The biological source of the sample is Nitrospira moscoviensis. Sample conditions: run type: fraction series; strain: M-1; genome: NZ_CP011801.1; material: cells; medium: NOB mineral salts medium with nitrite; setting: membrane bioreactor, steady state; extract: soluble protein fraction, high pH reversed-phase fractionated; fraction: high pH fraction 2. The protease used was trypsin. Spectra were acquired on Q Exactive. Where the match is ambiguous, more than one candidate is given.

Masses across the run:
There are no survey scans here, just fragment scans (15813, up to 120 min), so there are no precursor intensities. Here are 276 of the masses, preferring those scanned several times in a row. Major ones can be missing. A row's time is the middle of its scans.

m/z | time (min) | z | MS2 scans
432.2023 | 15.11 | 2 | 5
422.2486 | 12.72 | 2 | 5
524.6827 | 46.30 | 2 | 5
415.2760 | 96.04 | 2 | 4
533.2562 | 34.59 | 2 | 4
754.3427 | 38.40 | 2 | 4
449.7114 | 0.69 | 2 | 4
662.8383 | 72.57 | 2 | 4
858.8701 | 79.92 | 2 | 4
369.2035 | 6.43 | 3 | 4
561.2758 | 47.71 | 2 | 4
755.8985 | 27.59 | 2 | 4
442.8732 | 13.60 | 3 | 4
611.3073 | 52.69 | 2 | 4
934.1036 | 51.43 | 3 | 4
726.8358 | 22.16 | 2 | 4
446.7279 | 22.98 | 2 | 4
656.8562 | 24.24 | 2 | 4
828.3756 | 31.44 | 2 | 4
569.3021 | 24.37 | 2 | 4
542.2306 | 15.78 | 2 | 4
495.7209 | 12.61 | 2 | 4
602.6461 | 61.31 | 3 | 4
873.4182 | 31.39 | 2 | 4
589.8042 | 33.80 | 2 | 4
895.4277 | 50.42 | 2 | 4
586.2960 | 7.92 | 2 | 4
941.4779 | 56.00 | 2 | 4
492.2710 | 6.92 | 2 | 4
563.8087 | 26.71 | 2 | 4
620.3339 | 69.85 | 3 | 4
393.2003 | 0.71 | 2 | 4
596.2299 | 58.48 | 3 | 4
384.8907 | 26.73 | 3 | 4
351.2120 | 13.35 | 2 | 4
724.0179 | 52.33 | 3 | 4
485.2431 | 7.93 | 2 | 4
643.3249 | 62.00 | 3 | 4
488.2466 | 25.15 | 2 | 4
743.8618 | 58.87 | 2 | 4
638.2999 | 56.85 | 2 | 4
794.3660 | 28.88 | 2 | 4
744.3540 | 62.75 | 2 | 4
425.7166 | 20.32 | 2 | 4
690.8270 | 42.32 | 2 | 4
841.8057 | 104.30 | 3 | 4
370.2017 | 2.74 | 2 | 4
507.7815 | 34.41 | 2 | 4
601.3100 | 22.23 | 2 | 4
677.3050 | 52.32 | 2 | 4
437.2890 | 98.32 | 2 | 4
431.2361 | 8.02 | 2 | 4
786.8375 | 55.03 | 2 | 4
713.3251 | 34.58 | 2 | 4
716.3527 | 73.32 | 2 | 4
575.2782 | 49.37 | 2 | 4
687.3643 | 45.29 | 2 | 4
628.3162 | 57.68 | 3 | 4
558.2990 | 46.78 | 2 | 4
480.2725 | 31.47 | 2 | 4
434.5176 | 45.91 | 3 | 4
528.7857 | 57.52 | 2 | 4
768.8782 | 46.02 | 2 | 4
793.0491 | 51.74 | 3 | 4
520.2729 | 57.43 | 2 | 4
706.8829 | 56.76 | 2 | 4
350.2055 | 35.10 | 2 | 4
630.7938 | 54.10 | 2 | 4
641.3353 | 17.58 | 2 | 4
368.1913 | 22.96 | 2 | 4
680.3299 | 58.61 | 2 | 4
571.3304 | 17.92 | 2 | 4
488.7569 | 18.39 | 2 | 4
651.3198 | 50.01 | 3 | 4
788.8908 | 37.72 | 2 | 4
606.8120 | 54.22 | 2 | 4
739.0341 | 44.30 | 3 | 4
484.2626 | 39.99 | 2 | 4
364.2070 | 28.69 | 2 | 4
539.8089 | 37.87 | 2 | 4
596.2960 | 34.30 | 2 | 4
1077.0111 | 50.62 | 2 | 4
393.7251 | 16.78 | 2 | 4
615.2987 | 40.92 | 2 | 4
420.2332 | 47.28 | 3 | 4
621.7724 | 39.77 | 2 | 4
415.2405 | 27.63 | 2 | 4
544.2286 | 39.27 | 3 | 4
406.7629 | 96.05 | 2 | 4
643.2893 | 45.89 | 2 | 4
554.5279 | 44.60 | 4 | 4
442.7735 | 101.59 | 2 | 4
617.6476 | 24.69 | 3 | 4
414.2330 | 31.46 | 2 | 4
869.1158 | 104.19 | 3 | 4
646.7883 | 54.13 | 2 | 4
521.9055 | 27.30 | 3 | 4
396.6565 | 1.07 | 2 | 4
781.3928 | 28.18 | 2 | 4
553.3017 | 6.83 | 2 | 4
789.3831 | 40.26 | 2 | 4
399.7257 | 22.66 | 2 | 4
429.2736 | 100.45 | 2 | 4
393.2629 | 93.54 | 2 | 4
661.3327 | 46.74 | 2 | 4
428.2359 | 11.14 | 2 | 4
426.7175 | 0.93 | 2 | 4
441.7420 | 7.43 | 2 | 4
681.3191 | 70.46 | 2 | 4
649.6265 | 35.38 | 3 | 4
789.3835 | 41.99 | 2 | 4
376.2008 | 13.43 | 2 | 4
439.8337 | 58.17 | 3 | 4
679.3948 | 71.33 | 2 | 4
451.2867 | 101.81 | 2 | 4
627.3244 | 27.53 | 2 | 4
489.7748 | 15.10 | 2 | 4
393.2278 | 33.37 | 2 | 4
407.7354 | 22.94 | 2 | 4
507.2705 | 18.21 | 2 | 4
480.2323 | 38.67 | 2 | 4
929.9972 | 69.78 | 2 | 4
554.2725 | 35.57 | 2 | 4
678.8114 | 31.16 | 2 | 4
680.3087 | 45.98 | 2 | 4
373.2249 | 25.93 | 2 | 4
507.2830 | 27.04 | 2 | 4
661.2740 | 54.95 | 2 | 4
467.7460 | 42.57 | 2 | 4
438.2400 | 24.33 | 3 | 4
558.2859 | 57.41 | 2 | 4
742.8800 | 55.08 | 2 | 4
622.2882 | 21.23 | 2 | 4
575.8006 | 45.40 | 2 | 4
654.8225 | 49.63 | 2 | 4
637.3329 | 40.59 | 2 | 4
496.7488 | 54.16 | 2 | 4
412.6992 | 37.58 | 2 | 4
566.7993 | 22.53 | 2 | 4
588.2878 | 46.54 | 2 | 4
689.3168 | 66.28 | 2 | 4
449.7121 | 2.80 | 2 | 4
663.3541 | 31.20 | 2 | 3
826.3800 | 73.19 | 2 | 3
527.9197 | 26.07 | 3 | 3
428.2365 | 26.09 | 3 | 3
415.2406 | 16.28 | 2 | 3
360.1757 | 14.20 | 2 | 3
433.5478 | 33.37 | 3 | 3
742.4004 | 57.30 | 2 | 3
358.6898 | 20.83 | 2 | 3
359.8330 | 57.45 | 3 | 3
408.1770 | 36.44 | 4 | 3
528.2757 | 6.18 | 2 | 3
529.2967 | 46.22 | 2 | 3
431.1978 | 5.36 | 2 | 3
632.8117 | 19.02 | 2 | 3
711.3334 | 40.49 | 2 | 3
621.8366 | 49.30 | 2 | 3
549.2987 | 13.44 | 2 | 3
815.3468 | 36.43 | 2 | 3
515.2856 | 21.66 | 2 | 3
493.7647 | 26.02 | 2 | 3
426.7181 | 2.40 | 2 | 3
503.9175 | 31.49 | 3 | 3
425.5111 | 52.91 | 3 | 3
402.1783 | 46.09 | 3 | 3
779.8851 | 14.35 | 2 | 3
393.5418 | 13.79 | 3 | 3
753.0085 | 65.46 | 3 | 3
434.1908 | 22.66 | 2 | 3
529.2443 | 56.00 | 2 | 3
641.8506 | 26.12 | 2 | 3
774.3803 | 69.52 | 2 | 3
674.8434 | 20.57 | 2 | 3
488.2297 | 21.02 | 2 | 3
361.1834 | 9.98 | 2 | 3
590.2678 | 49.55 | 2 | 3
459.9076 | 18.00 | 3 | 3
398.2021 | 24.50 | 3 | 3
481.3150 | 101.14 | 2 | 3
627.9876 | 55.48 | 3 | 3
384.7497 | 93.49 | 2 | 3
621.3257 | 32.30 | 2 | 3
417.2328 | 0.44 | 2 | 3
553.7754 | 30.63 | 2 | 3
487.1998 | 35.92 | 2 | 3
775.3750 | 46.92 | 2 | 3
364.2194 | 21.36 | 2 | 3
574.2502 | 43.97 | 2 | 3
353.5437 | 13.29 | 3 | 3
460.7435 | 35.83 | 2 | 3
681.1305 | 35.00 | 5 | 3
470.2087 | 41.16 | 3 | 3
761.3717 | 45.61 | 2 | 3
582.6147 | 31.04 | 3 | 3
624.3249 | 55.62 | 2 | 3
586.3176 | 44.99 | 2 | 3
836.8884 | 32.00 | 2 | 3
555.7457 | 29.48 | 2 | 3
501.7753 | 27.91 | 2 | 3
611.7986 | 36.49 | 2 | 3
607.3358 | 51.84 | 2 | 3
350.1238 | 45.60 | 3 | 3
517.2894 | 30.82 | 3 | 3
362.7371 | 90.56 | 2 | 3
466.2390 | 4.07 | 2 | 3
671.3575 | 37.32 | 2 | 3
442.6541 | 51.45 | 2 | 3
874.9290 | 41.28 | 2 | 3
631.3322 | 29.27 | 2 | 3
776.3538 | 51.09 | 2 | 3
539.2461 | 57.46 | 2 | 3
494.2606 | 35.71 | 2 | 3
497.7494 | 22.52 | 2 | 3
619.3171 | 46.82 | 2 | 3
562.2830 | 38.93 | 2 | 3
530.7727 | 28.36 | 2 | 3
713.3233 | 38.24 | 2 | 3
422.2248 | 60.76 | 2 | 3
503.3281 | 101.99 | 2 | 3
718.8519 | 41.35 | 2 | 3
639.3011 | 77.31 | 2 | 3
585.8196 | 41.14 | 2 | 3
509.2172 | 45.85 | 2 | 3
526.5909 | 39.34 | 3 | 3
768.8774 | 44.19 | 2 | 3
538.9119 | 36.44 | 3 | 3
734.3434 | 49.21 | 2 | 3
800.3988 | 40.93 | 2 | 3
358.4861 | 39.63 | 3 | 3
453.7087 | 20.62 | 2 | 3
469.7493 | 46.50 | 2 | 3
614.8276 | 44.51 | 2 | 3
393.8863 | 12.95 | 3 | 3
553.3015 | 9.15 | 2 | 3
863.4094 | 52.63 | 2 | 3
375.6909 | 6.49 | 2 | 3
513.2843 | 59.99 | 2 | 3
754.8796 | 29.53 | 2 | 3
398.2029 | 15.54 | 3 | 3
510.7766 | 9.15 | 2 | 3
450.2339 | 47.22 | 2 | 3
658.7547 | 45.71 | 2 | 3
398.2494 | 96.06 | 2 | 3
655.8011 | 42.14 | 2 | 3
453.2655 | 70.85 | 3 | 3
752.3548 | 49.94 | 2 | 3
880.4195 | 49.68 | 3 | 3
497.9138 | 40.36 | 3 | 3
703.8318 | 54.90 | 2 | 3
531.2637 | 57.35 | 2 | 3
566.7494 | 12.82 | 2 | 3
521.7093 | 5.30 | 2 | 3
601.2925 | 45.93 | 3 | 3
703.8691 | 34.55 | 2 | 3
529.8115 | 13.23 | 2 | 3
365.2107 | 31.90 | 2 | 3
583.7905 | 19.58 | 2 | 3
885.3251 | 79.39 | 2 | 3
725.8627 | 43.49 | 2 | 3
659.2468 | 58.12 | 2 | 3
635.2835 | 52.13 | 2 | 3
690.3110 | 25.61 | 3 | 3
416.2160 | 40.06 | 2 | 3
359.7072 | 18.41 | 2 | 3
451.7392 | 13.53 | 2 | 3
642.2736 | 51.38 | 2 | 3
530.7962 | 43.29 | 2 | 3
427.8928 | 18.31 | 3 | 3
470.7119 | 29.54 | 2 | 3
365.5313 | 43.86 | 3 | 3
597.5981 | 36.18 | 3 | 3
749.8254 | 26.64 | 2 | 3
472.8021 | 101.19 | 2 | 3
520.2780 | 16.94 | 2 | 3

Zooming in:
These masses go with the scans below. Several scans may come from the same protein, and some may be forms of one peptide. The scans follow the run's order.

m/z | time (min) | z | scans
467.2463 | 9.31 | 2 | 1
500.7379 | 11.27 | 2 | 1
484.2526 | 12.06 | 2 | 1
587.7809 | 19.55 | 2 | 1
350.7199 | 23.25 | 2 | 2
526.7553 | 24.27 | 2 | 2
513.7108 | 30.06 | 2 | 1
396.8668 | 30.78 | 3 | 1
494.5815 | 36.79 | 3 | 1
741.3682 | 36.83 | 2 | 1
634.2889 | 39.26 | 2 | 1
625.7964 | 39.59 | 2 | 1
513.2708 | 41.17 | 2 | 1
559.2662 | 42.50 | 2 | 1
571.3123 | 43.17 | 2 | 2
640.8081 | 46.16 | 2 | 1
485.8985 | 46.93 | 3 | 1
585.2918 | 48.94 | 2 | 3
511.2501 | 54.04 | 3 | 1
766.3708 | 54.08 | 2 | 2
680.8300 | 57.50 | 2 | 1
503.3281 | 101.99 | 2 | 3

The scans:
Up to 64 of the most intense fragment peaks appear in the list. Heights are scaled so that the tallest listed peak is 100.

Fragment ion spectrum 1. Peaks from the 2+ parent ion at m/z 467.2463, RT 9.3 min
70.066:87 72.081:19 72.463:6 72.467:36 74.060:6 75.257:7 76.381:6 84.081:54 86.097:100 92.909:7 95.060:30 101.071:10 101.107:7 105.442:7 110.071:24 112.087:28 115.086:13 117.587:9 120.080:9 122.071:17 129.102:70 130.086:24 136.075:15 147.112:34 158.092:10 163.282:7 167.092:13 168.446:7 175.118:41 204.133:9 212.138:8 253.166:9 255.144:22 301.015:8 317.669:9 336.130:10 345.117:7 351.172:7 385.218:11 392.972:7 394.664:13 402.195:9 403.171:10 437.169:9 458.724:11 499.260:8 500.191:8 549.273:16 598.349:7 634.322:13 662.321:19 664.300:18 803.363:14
What each peak is: {"imm(L/I)": 86.10, "imm(P)": 70.07, "y1": 175.12, "imm(R-NH3)": 112.09, "y2-NH3": 255.14, "b5": 662.32, "y5": 664.30, "y4": 549.27, "imm(Y)": 136.08, "b3": 385.22, "y1-NH3": 158.09, "b2-NH3": 253.17, "y6-NH3^2": 402.20, "b4": 499.26}
Call: IRDNYPR [0.99]
From: Putative Extracellular ligand-binding receptor (NITMOv2_3703, A0A0K2GGK7)

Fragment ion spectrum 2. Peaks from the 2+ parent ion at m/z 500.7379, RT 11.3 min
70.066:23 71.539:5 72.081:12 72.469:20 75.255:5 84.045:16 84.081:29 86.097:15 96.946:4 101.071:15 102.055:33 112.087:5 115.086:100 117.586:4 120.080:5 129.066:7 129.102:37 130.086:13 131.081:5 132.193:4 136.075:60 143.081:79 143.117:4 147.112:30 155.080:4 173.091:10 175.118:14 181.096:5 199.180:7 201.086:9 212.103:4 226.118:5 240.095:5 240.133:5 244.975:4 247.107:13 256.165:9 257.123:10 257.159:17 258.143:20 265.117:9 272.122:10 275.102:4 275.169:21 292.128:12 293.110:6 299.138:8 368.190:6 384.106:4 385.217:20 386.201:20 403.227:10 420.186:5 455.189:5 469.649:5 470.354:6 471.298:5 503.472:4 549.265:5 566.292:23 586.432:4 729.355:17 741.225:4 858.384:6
What each peak is: {"a2": 115.09, "b2": 143.08, "imm(Y)": 136.08, "y1-H2O": 129.10, "imm(E)": 102.06, "y1": 147.11, "imm(K-NH3)": 84.08, "y4": 566.29, "y2": 275.17, "y2-NH3": 258.14, "y3-NH3": 386.20, "y3-H2O": 385.22, "y2-H2O": 257.16, "y5": 729.36, "imm(E-H2O)": 84.05, "imm(Q)": 101.07, "y1-NH3": 130.09, "internal YQ": 292.13, "internal QQ": 257.12, "internal AE-CO": 173.09, "y3": 403.23, "b3": 272.12, "internal EY-CO": 265.12, "internal AE": 201.09, "internal EY": 293.11, "internal YQQ": 420.19, "internal YYQ": 455.19, "y4-NH3": 549.27, "internal EY-H2O": 275.10}
Call: AAEYYQQK [0.99]
From: Uncharacterized protein (NITMOv2_1981, A0A0K2GBS0)

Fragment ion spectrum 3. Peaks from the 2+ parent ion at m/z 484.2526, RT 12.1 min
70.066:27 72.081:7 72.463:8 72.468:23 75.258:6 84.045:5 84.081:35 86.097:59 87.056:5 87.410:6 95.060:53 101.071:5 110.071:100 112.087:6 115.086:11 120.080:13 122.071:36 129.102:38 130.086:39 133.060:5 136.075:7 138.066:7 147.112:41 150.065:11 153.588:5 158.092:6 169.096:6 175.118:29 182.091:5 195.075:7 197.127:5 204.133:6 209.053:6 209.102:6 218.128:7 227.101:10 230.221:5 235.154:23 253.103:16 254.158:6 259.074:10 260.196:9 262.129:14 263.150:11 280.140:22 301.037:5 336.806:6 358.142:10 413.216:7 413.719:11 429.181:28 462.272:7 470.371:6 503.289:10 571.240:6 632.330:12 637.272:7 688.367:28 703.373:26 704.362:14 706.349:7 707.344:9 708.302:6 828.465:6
What each peak is: {"imm(H)": 110.07, "imm(L/I)": 86.10, "y1": 147.11, "y1-NH3": 130.09, "y1-H2O": 129.10, "imm(K-NH3)": 84.08, "y6": 688.37, "internal PEMA": 429.18, "imm(P)": 70.07, "b3": 280.14, "b3-H2O": 262.13, "a2": 115.09, "internal PEM": 358.14, "y2": 260.20, "y7^2": 413.22, "b6": 637.27, "y4": 462.27, "imm(E-H2O)": 84.05}
Call: AAHPEMAIK [0.99]
From: Uncharacterized protein (NITMOv2_4861, A0A0K2GK44)

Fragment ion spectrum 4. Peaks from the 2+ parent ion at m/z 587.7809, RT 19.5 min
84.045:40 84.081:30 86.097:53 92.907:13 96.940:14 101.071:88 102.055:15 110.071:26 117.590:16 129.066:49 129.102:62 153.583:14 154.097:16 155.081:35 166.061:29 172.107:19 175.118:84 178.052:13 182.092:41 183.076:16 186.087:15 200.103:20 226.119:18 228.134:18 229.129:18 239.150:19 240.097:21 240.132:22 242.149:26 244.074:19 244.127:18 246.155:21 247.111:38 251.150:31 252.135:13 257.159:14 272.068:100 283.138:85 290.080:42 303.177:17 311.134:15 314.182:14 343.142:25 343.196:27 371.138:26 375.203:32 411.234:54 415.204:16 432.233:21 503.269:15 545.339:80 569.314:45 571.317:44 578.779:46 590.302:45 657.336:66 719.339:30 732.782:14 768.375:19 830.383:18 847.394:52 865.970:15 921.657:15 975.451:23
What each peak is: {"a1": 101.07, "y1": 175.12, "y7": 847.39, "precursor-H2O^2": 578.78, "y5": 590.30, "b2-H2O": 182.09, "imm(E-H2O)": 84.05, "y6": 719.34, "y8": 975.45, "y3": 432.23, "y2": 246.16, "b2": 200.10, "a2": 172.11, "y7-NH3": 830.38, "y2-NH3": 229.13, "y3-NH3": 415.20, "b2-NH3": 183.08, "y4": 503.27, "b3-NH3": 311.13, "imm(E)": 102.06}
Call: QAQQESAWAR [0.99]
From: histidine kinase (NITMOv2_4074, A0A0K2GHM6)

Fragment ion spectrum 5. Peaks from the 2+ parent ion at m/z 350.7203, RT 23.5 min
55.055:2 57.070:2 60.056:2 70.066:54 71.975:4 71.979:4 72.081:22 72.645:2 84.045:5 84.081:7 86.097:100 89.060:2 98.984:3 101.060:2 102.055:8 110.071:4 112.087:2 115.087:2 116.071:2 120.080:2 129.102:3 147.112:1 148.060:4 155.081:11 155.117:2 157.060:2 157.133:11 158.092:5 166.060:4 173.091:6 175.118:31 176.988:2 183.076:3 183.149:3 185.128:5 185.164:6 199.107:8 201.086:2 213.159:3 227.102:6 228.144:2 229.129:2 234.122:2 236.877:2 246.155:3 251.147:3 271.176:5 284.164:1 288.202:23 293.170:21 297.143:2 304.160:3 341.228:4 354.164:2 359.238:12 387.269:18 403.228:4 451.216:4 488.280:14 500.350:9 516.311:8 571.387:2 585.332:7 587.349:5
What each peak is: {"imm(L/I)": 86.10, "a2": 157.13, "y5": 516.31, "imm(K-NH3)": 84.08, "y6": 587.35, "imm(Q-NH3)": 84.05, "b2": 185.13, "y4": 403.23, "y1-H2O": 129.10, "y1": 147.11}
Call: IALGQAK [0.55]
From: Tetratricopeptide repeat protein (NITMOv2_4569, A0A0K2GK13), if the peptide is right

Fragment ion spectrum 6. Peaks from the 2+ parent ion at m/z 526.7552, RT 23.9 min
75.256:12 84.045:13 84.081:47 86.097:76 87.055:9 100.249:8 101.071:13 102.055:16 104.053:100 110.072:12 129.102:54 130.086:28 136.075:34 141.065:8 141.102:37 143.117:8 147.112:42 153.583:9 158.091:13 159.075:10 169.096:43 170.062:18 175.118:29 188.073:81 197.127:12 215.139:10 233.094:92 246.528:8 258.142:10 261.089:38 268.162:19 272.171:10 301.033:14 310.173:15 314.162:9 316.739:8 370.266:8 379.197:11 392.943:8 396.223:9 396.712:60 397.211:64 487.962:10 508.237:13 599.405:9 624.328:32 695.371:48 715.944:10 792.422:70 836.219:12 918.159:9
What each peak is: {"imm(M)": 104.05, "a2": 233.09, "y7": 792.42, "y3": 397.21, "y7^2": 396.71, "y1-H2O": 129.10, "y6": 695.37, "imm(K-NH3)": 84.08, "internal PA": 169.10, "y1": 147.11, "b2": 261.09, "internal PA-CO": 141.10, "imm(Y)": 136.08, "y5": 624.33, "y1-NH3": 130.09, "internal PAV": 268.16, "imm(E)": 102.06, "y2": 310.17, "imm(E-H2O)": 84.05, "imm(Q)": 101.07, "y4-NH3": 508.24, "y3-H2O": 379.20, "internal PAVQ": 396.22}
Call: MEPAVQSYK [0.99]
From: Uncharacterized protein (NITMOv2_4861, A0A0K2GK44)

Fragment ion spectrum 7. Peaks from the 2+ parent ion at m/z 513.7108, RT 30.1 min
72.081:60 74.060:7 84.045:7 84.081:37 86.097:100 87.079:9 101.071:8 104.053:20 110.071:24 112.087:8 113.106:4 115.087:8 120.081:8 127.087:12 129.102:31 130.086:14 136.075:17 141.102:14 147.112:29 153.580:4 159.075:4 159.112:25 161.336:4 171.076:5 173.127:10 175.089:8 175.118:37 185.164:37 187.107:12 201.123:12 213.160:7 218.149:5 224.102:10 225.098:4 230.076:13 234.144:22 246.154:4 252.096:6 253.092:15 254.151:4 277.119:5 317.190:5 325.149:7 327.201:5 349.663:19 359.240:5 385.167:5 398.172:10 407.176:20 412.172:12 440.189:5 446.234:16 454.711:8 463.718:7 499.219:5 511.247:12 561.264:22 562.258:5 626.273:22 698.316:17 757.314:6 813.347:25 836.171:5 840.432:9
What each peak is: {"imm(K-NH3)": 84.08, "y1-H2O": 129.10, "y1": 147.11, "y5": 626.27, "y2": 234.14, "imm(M)": 104.05, "imm(Y)": 136.08, "y1-NH3": 130.09, "y4": 511.25, "imm(Q)": 101.07, "a1": 84.05, "b3-H2O": 252.10, "y6": 757.31, "a2": 171.08}
Call: [Gln->pyro-Glu]-QSAMDNYSK [0.99]
From: Uncharacterized protein (NITMOv2_4861, A0A0K2GK44)

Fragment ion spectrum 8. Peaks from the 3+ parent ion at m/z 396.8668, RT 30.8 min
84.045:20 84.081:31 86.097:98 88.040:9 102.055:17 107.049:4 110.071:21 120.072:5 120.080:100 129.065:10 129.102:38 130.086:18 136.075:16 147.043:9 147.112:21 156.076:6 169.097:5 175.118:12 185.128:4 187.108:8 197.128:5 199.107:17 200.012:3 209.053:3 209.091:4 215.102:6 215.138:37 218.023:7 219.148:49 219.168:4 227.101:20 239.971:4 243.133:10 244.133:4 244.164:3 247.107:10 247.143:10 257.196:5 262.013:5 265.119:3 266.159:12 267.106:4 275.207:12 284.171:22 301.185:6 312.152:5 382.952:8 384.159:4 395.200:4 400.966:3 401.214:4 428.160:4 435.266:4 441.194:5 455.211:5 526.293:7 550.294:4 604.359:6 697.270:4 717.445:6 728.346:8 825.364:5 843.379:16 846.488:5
What each peak is: {"imm(F)": 120.08, "imm(L/I)": 86.10, "a2": 219.15, "y1-H2O": 129.10, "internal LE-CO": 215.14, "imm(K-NH3)": 84.08, "y2": 284.17, "y1": 147.11, "imm(H)": 110.07, "imm(E-H2O)": 84.05, "y1-NH3": 130.09, "imm(E)": 102.06, "y7": 843.38, "y2-H2O": 266.16, "b2": 247.14, "internal LE": 243.13, "imm(D)": 88.04, "y6": 728.35, "internal VD-CO": 187.11, "y4": 526.29, "internal VD": 215.10, "y7-H2O": 825.36, "internal EH": 267.11, "y3-H2O": 395.20}
Call: VFVDSDLEHK [0.99]
From: histidine kinase (NITMOv2_4074, A0A0K2GHM6)

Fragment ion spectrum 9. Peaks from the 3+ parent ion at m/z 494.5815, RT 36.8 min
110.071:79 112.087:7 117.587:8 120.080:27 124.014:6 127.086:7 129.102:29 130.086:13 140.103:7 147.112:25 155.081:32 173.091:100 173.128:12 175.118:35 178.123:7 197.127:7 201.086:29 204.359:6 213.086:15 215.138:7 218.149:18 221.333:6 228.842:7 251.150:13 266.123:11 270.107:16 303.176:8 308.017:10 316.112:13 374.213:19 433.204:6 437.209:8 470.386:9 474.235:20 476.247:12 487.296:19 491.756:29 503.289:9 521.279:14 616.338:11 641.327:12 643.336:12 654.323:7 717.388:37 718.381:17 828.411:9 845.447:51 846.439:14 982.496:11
What each peak is: {"a2": 173.09, "imm(H)": 110.07, "y7": 845.45, "y6": 717.39, "y1": 175.12, "y8^2": 491.76, "b2": 201.09, "y4": 487.30, "internal LH": 251.15, "b3": 316.11, "y11^2": 641.33, "y5": 616.34, "internal HQ": 266.12, "y8": 982.50, "y7-NH3": 828.41, "internal DALH": 437.21, "imm(R-NH3)": 112.09}
Call: AEDALHQTEAQLR [0.99]
From: histidine kinase (NITMOv2_4074, A0A0K2GHM6)

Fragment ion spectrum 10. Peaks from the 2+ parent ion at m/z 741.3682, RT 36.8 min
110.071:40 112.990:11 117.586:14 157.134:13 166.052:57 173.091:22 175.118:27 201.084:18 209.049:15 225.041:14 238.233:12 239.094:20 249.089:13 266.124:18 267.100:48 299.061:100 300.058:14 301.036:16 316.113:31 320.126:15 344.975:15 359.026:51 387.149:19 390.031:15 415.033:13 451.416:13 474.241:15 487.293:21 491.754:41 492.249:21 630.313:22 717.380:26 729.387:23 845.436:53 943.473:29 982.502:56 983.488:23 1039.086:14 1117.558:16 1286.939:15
The same neutral mass as scan 9, in a different charge state and at about the same time. The peaks in common include that scan's b2, b3, y1, y4, y6, y7, y8 and y8^2.
What each peak is: {"y8": 982.50, "y7": 845.44, "y8^2": 491.75, "imm(H)": 110.07, "b3": 316.11, "y1": 175.12, "y6": 717.38, "a2": 173.09, "y4": 487.29, "b4": 387.15, "b2": 201.08}
Call: AEDALHQTEAQLR [0.99]
From: histidine kinase (NITMOv2_4074, A0A0K2GHM6)

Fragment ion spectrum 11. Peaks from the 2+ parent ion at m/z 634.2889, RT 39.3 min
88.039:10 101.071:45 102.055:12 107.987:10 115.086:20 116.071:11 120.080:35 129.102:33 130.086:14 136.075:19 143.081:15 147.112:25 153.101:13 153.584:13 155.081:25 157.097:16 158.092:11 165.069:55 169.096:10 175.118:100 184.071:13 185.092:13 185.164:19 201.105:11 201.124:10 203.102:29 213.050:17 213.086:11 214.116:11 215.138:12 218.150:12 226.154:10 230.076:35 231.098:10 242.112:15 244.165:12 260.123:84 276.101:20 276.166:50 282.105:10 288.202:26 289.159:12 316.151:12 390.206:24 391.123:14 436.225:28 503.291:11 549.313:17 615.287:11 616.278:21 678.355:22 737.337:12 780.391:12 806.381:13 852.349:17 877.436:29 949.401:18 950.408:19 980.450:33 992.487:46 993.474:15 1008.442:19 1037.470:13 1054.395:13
What each peak is: {"y1": 175.12, "y8": 992.49, "imm(Q)": 101.07, "imm(F)": 120.08, "y7": 877.44, "y3": 436.23, "y5": 678.36, "b2": 276.10, "y4": 549.31, "b3": 391.12, "y2": 289.16, "imm(E)": 102.06, "y1-NH3": 158.09, "imm(D)": 88.04}
Call: M[Oxidation]QDAQELFNR [0.99]
From: Uncharacterized protein (NITMOv2_4861, A0A0K2GK44)

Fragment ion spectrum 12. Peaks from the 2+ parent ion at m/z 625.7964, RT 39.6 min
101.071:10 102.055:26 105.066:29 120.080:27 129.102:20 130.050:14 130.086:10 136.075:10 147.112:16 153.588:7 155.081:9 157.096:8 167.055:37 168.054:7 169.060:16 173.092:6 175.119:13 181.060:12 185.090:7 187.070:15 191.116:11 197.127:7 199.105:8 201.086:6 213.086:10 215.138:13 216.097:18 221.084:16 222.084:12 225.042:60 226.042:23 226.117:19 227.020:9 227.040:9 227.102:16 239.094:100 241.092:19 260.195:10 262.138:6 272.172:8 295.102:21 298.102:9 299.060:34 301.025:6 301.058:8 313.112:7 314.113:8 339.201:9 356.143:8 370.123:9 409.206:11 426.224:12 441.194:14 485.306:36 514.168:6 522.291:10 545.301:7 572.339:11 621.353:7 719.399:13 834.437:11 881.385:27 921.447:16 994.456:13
What each peak is: {"y4": 485.31, "imm(F)": 120.08, "a1": 102.06, "y1-H2O": 129.10, "y1": 147.11, "b2-H2O": 169.06, "b2": 187.07, "y6": 719.40, "y7": 834.44, "y5": 572.34, "y7-NH3^2": 409.21, "y1-NH3": 130.09, "imm(Q)": 101.07, "y2": 260.20, "b3-H2O": 298.10, "internal PQI": 339.20, "b5-H2O": 514.17}
Call: EGETDFSPQIK [0.99]
From: Putative Extracellular ligand-binding receptor (NITMOv2_3703, A0A0K2GGK7)

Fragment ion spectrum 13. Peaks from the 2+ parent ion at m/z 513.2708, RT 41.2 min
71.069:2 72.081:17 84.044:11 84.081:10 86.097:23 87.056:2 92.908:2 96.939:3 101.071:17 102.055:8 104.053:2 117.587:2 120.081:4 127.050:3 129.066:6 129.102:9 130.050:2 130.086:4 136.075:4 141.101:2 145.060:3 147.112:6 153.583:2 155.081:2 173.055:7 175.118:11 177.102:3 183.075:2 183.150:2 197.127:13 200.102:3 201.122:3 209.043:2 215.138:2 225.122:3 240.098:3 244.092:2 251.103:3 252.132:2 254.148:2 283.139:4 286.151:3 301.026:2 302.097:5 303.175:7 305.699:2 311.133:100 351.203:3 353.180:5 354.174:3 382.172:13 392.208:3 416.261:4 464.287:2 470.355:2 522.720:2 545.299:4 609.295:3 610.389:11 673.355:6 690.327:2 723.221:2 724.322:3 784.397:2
What each peak is: {"imm(L/I)": 86.10, "imm(Q)": 101.07, "a2": 197.13, "a1": 84.04, "y1": 175.12, "imm(E)": 102.06, "y2": 303.18, "y5": 673.36, "b3": 353.18, "y3": 416.26, "y4": 545.30, "b2": 225.12, "y6-H2O^2": 392.21, "y2-NH3": 286.15, "y6-NH3": 784.40}
Call: [Gln->pyro-Glu]-QIQQEIQR [0.99]
From: Uncharacterized protein (NITMOv2_1981, A0A0K2GBS0)

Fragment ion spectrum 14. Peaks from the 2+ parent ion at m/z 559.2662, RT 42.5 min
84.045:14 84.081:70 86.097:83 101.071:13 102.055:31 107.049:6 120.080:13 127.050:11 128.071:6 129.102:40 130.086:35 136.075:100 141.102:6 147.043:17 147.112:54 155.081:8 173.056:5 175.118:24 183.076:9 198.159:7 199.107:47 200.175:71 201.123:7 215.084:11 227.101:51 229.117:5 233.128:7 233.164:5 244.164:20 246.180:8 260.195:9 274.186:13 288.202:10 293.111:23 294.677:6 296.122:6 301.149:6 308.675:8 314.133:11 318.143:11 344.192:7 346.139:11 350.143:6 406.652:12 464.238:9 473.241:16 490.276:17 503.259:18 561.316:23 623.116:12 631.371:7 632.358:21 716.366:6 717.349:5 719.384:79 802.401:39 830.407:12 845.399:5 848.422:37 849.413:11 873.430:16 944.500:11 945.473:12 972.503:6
What each peak is: {"imm(L/I)": 86.10, "y7": 719.38, "y8": 848.42, "imm(E)": 102.06, "y1": 175.12, "y5": 561.32, "y6": 632.36, "y4": 490.28, "y9^2": 473.24, "imm(E-H2O)": 84.05, "y9": 945.47, "y8-H2O": 830.41, "internal PES": 314.13, "y2": 288.20, "y9-H2O^2": 464.24, "internal SAAA": 301.15, "internal PES-H2O": 296.12, "b2": 173.06}
Call: GDPESAAAMLR [0.99]
From: Putative Extracellular ligand-binding receptor (NITMOv2_3703, A0A0K2GGK7)

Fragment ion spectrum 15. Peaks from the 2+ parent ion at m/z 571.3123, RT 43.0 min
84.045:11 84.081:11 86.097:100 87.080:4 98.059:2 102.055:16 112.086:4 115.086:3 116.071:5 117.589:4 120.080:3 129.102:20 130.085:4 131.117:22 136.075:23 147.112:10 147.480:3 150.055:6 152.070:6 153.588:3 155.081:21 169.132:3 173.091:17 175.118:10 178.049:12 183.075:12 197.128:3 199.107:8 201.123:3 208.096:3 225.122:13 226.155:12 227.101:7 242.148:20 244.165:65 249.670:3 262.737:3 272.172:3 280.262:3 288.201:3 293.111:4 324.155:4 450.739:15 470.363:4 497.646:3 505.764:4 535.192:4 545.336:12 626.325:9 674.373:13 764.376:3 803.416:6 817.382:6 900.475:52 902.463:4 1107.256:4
What each peak is: {"imm(L/I)": 86.10, "y8": 900.48, "b2": 242.15, "imm(E)": 102.06, "y8^2": 450.74, "y6": 674.37, "b2-NH3": 225.12, "y5": 545.34, "imm(E-H2O)": 84.05, "y1": 175.12, "y7": 803.42, "y9-H2O^2": 505.76, "imm(R-NH3)": 112.09, "y2": 288.20}
Call: IQPEEGLSLR [0.99]
From: Glucose-6-phosphate 1-dehydrogenase (zwf1, A0A0K2GB65)

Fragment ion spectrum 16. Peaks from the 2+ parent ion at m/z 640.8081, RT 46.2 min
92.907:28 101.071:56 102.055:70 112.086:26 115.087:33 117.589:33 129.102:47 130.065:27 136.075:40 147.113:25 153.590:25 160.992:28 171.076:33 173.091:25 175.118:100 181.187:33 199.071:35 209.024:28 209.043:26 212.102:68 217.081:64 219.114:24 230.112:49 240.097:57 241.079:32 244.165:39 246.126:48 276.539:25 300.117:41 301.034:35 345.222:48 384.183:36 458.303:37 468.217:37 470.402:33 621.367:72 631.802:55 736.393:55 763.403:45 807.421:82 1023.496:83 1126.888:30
What each peak is: {"y1": 175.12, "y9": 1023.50, "y7": 807.42, "y5": 621.37, "imm(E)": 102.06, "internal ES": 217.08, "b2-H2O": 240.10, "a1": 101.07, "y6": 736.39, "precursor-H2O^2": 631.80, "a2": 230.11, "y3": 345.22, "imm(Y)": 136.08, "y4": 458.30, "internal ES-H2O": 199.07, "b2-NH3": 241.08, "imm(R-NH3)": 112.09}
Call: QESEADYIGLR [0.99]
From: Putative Peptidase M48, Ste24p (NITMOv2_3322, A0A0K2GFH7)

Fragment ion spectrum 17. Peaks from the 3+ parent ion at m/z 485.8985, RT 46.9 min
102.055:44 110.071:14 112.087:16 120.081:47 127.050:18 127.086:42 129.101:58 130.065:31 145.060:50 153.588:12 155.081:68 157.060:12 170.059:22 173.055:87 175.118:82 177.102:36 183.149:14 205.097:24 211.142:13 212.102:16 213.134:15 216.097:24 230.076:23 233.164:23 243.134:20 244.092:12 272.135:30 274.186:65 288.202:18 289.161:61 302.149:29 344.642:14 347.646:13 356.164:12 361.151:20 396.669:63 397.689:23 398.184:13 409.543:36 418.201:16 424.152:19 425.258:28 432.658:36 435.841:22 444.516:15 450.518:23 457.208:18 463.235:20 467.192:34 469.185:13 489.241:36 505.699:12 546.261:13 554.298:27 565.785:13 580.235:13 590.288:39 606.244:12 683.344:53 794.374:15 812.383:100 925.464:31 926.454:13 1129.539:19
What each peak is: {"y6": 812.38, "b2": 173.06, "y1": 175.12, "y5": 683.34, "a2": 145.06, "imm(F)": 120.08, "imm(E)": 102.06, "y10^3": 409.54, "y7": 925.46, "internal PGF": 302.15, "y3": 425.26, "y4": 554.30, "y6-H2O^2": 397.69, "b3": 230.08, "y7^2": 463.24, "y9": 1129.54, "y2": 288.20, "internal GGP": 212.10, "imm(R-NH3)": 112.09, "y3^2": 213.13, "y6-H2O": 794.37, "imm(H)": 110.07, "y6-NH3^2": 398.18}
Call: DGGPGFIEEEHLR [0.99]
From: histidine kinase (NITMOv2_4074, A0A0K2GHM6)

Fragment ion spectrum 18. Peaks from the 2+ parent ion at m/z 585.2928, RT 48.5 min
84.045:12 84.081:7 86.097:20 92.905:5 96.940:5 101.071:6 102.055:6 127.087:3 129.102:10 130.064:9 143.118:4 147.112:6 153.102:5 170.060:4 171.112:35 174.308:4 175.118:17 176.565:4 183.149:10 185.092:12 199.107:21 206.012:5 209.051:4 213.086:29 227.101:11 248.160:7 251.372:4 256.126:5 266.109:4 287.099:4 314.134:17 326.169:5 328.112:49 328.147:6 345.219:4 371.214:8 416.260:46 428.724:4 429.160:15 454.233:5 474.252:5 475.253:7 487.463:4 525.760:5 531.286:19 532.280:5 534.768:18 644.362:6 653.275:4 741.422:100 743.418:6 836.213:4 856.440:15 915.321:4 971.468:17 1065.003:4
What each peak is: {"y7": 741.42, "internal PDD": 328.11, "y4": 416.26, "a2": 171.11, "internal PD": 213.09, "b2": 199.11, "imm(L/I)": 86.10, "y5": 531.29, "y10^2": 534.77, "y1": 175.12, "b3": 314.13, "y9": 971.47, "y8": 856.44, "b4": 429.16, "internal PD-CO": 185.09, "y7^2": 371.21, "y6": 644.36, "y10-H2O^2": 525.76, "internal DPL": 326.17, "internal PDDPLD": 653.28, "y3": 345.22, "y8^2": 428.72}
Call: TPDDPLDAGLR [0.99]
From: Uncharacterized protein (NITMOv2_1981, A0A0K2GBS0)

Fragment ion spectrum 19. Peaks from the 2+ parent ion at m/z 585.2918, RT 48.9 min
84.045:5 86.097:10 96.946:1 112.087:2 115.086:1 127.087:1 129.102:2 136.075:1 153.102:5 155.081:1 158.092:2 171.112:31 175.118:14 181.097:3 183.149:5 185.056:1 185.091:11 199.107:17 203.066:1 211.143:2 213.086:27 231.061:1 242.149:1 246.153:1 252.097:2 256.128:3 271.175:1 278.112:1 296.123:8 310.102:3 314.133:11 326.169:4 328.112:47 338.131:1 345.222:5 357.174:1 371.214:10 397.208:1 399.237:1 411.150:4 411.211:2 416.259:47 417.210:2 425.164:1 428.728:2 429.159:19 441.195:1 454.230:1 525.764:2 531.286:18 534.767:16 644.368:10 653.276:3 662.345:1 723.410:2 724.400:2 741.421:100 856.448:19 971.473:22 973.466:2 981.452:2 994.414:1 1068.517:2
Same precursor as scan 18 and at about the same time. Shared peaks include that scan's y5, y6, y7, y7^2, y8, y8^2, y9 and y10^2.
What each peak is: {"y7": 741.42, "y4": 416.26, "internal PDD": 328.11, "a2": 171.11, "internal PD": 213.09, "y9": 971.47, "y8": 856.45, "b4": 429.16, "y5": 531.29, "b2": 199.11, "y10^2": 534.77, "y1": 175.12, "internal PD-CO": 185.09, "b3": 314.13, "y6": 644.37, "y7^2": 371.21, "imm(L/I)": 86.10, "b3-H2O": 296.12, "y3": 345.22, "internal PL-CO": 183.15, "b4-H2O": 411.15, "internal DPL": 326.17, "b2-H2O": 181.10, "internal PDDPLD": 653.28, "y7-NH3": 724.40, "y7-H2O": 723.41, "y10": 1068.52, "y8^2": 428.73, "y1-NH3": 158.09, "y10-H2O^2": 525.76, "internal PL": 211.14, "imm(R-NH3)": 112.09, "internal PLDAG": 454.23, "internal PDDP": 425.16, "internal LDAG": 357.17, "internal DD-CO": 203.07, "internal AGL": 242.15, "y2-NH3": 271.18, "y4-NH3": 399.24, "internal DD": 231.06, "internal PLDA": 397.21, "internal DDPL": 441.20}
Call: TPDDPLDAGLR [0.99]
From: Uncharacterized protein (NITMOv2_1981, A0A0K2GBS0)

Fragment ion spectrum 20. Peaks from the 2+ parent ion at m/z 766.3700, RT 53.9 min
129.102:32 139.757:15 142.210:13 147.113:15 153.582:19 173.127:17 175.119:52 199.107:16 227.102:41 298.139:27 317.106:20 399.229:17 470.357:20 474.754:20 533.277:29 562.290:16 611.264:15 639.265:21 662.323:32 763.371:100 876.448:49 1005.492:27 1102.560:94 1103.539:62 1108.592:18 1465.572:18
What each peak is: {"y6": 763.37, "y9": 1102.56, "y1": 175.12, "y7": 876.45, "internal PE": 227.10, "y5": 662.32, "y4": 533.28, "b3-H2O": 298.14, "y8": 1005.49, "b6-NH3": 639.27, "internal SDN": 317.11, "a2": 173.13, "internal PE-CO": 199.11}
Call: LSDNPEITEMVQR [0.99]
From: Putative Peptidase M48, Ste24p (NITMOv2_3322, A0A0K2GFH7)

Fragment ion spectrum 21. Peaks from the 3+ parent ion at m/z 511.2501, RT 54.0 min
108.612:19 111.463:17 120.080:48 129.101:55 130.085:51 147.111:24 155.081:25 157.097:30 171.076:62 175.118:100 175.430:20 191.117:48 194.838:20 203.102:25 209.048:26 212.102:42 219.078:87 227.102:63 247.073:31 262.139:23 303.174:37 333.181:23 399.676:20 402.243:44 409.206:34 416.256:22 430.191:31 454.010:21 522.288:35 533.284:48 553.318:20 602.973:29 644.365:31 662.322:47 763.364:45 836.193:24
The same neutral mass as scan 20, at another charge and at about the same time. Shared peaks include scan 20's y1, y4 and y5.
What each peak is: {"y1": 175.12, "y4": 533.28, "y5": 662.32, "y3": 402.24, "y2": 303.17, "b4": 430.19}
Call: LSDNPEITEMVQR [0.99]
From: Putative Peptidase M48, Ste24p (NITMOv2_3322, A0A0K2GFH7)

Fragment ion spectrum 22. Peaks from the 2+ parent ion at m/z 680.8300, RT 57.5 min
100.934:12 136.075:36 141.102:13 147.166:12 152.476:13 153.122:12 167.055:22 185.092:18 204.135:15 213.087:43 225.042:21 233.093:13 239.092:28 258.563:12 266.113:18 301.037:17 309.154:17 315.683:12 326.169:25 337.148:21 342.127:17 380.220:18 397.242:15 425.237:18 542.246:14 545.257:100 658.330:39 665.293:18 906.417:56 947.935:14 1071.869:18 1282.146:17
What each peak is: {"y5": 545.26, "y6": 658.33, "imm(Y)": 136.08, "internal PDL": 326.17, "internal PDLV": 425.24, "internal PDE": 342.13, "y2": 204.14}
Call: YDPDLVIPDEGK [0.90]
From: UvrABC system protein A (uvrA, A0A0K2GG96)

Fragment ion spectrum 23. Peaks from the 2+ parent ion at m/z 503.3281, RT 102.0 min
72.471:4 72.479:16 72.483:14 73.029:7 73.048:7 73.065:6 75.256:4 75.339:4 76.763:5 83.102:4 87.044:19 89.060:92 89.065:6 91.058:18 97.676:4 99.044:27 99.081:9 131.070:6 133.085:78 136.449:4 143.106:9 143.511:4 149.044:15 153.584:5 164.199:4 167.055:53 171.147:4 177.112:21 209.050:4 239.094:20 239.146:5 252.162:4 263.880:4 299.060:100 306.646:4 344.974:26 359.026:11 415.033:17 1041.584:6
What each peak is: no assignments
Call: unidentified

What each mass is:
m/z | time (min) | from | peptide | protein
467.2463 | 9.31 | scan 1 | IRDNYPR | Putative Extracellular ligand-binding receptor (A0A0K2GGK7)
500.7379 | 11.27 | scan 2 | AAEYYQQK | Uncharacterized protein (A0A0K2GBS0)
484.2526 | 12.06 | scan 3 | AAHPEMAIK | Uncharacterized protein (A0A0K2GK44)
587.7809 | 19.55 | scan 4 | QAQQESAWAR | histidine kinase (A0A0K2GHM6)
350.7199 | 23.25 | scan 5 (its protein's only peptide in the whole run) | IALGQAK (uncertain) | Tetratricopeptide repeat protein (A0A0K2GK13), if the peptide is right (rests on one peptide)
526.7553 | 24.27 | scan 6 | MEPAVQSYK | Uncharacterized protein (A0A0K2GK44)
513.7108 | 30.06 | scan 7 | [Gln->pyro-Glu]-QSAMDNYSK | Uncharacterized protein (A0A0K2GK44)
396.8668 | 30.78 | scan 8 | VFVDSDLEHK | histidine kinase (A0A0K2GHM6)
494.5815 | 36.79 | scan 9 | AEDALHQTEAQLR | histidine kinase (A0A0K2GHM6)
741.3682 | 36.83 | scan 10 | AEDALHQTEAQLR | histidine kinase (A0A0K2GHM6)
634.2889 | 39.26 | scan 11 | M[Oxidation]QDAQELFNR | Uncharacterized protein (A0A0K2GK44)
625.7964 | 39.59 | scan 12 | EGETDFSPQIK | Putative Extracellular ligand-binding receptor (A0A0K2GGK7)
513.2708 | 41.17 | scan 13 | [Gln->pyro-Glu]-QIQQEIQR | Uncharacterized protein (A0A0K2GBS0)
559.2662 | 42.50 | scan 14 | GDPESAAAMLR | Putative Extracellular ligand-binding receptor (A0A0K2GGK7)
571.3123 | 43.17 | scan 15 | IQPEEGLSLR | zwf1
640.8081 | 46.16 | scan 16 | QESEADYIGLR | Putative Peptidase M48, Ste24p (A0A0K2GFH7)
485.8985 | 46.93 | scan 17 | DGGPGFIEEEHLR | histidine kinase (A0A0K2GHM6)
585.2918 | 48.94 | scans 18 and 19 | TPDDPLDAGLR | Uncharacterized protein (A0A0K2GBS0)
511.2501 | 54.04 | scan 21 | LSDNPEITEMVQR | Putative Peptidase M48, Ste24p (A0A0K2GFH7)
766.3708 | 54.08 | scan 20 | LSDNPEITEMVQR | Putative Peptidase M48, Ste24p (A0A0K2GFH7)
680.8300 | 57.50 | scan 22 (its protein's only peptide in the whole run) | YDPDLVIPDEGK | uvrA (rests on one peptide)
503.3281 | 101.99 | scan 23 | likely an ethoxylated polymer, one of a series 44.026 Da apart in neutral mass | -

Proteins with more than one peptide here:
- Scans 1, 12 and 14: 3 peptides of Putative Extracellular ligand-binding receptor (NITMOv2_3703, A0A0K2GGK7). These scans cover residues 59-69, 214-220 and 451-461 of its 651 residues.
- Scans 2, 13, 18 and 19: 3 peptides of Uncharacterized protein (NITMOv2_1981, A0A0K2GBS0). These scans cover residues 92-99, 145-152 and 211-221 of its 419 residues.
- Scans 3, 6, 7 and 11: 4 peptides of Uncharacterized protein (NITMOv2_4861, A0A0K2GK44). These scans cover residues 143-151, 214-222, 282-291 and 317-325 of its 351 residues.
- Scans 4, 8, 9, 10 and 17: 4 peptides of histidine kinase (NITMOv2_4074, A0A0K2GHM6). These scans cover residues 222-231, 249-261, 334-343 and 642-654 of its 1034 residues.
- Scans 16, 20 and 21: 2 peptides of Putative Peptidase M48, Ste24p (NITMOv2_3322, A0A0K2GFH7). These scans cover residues 84-96 and 215-225 of its 316 residues.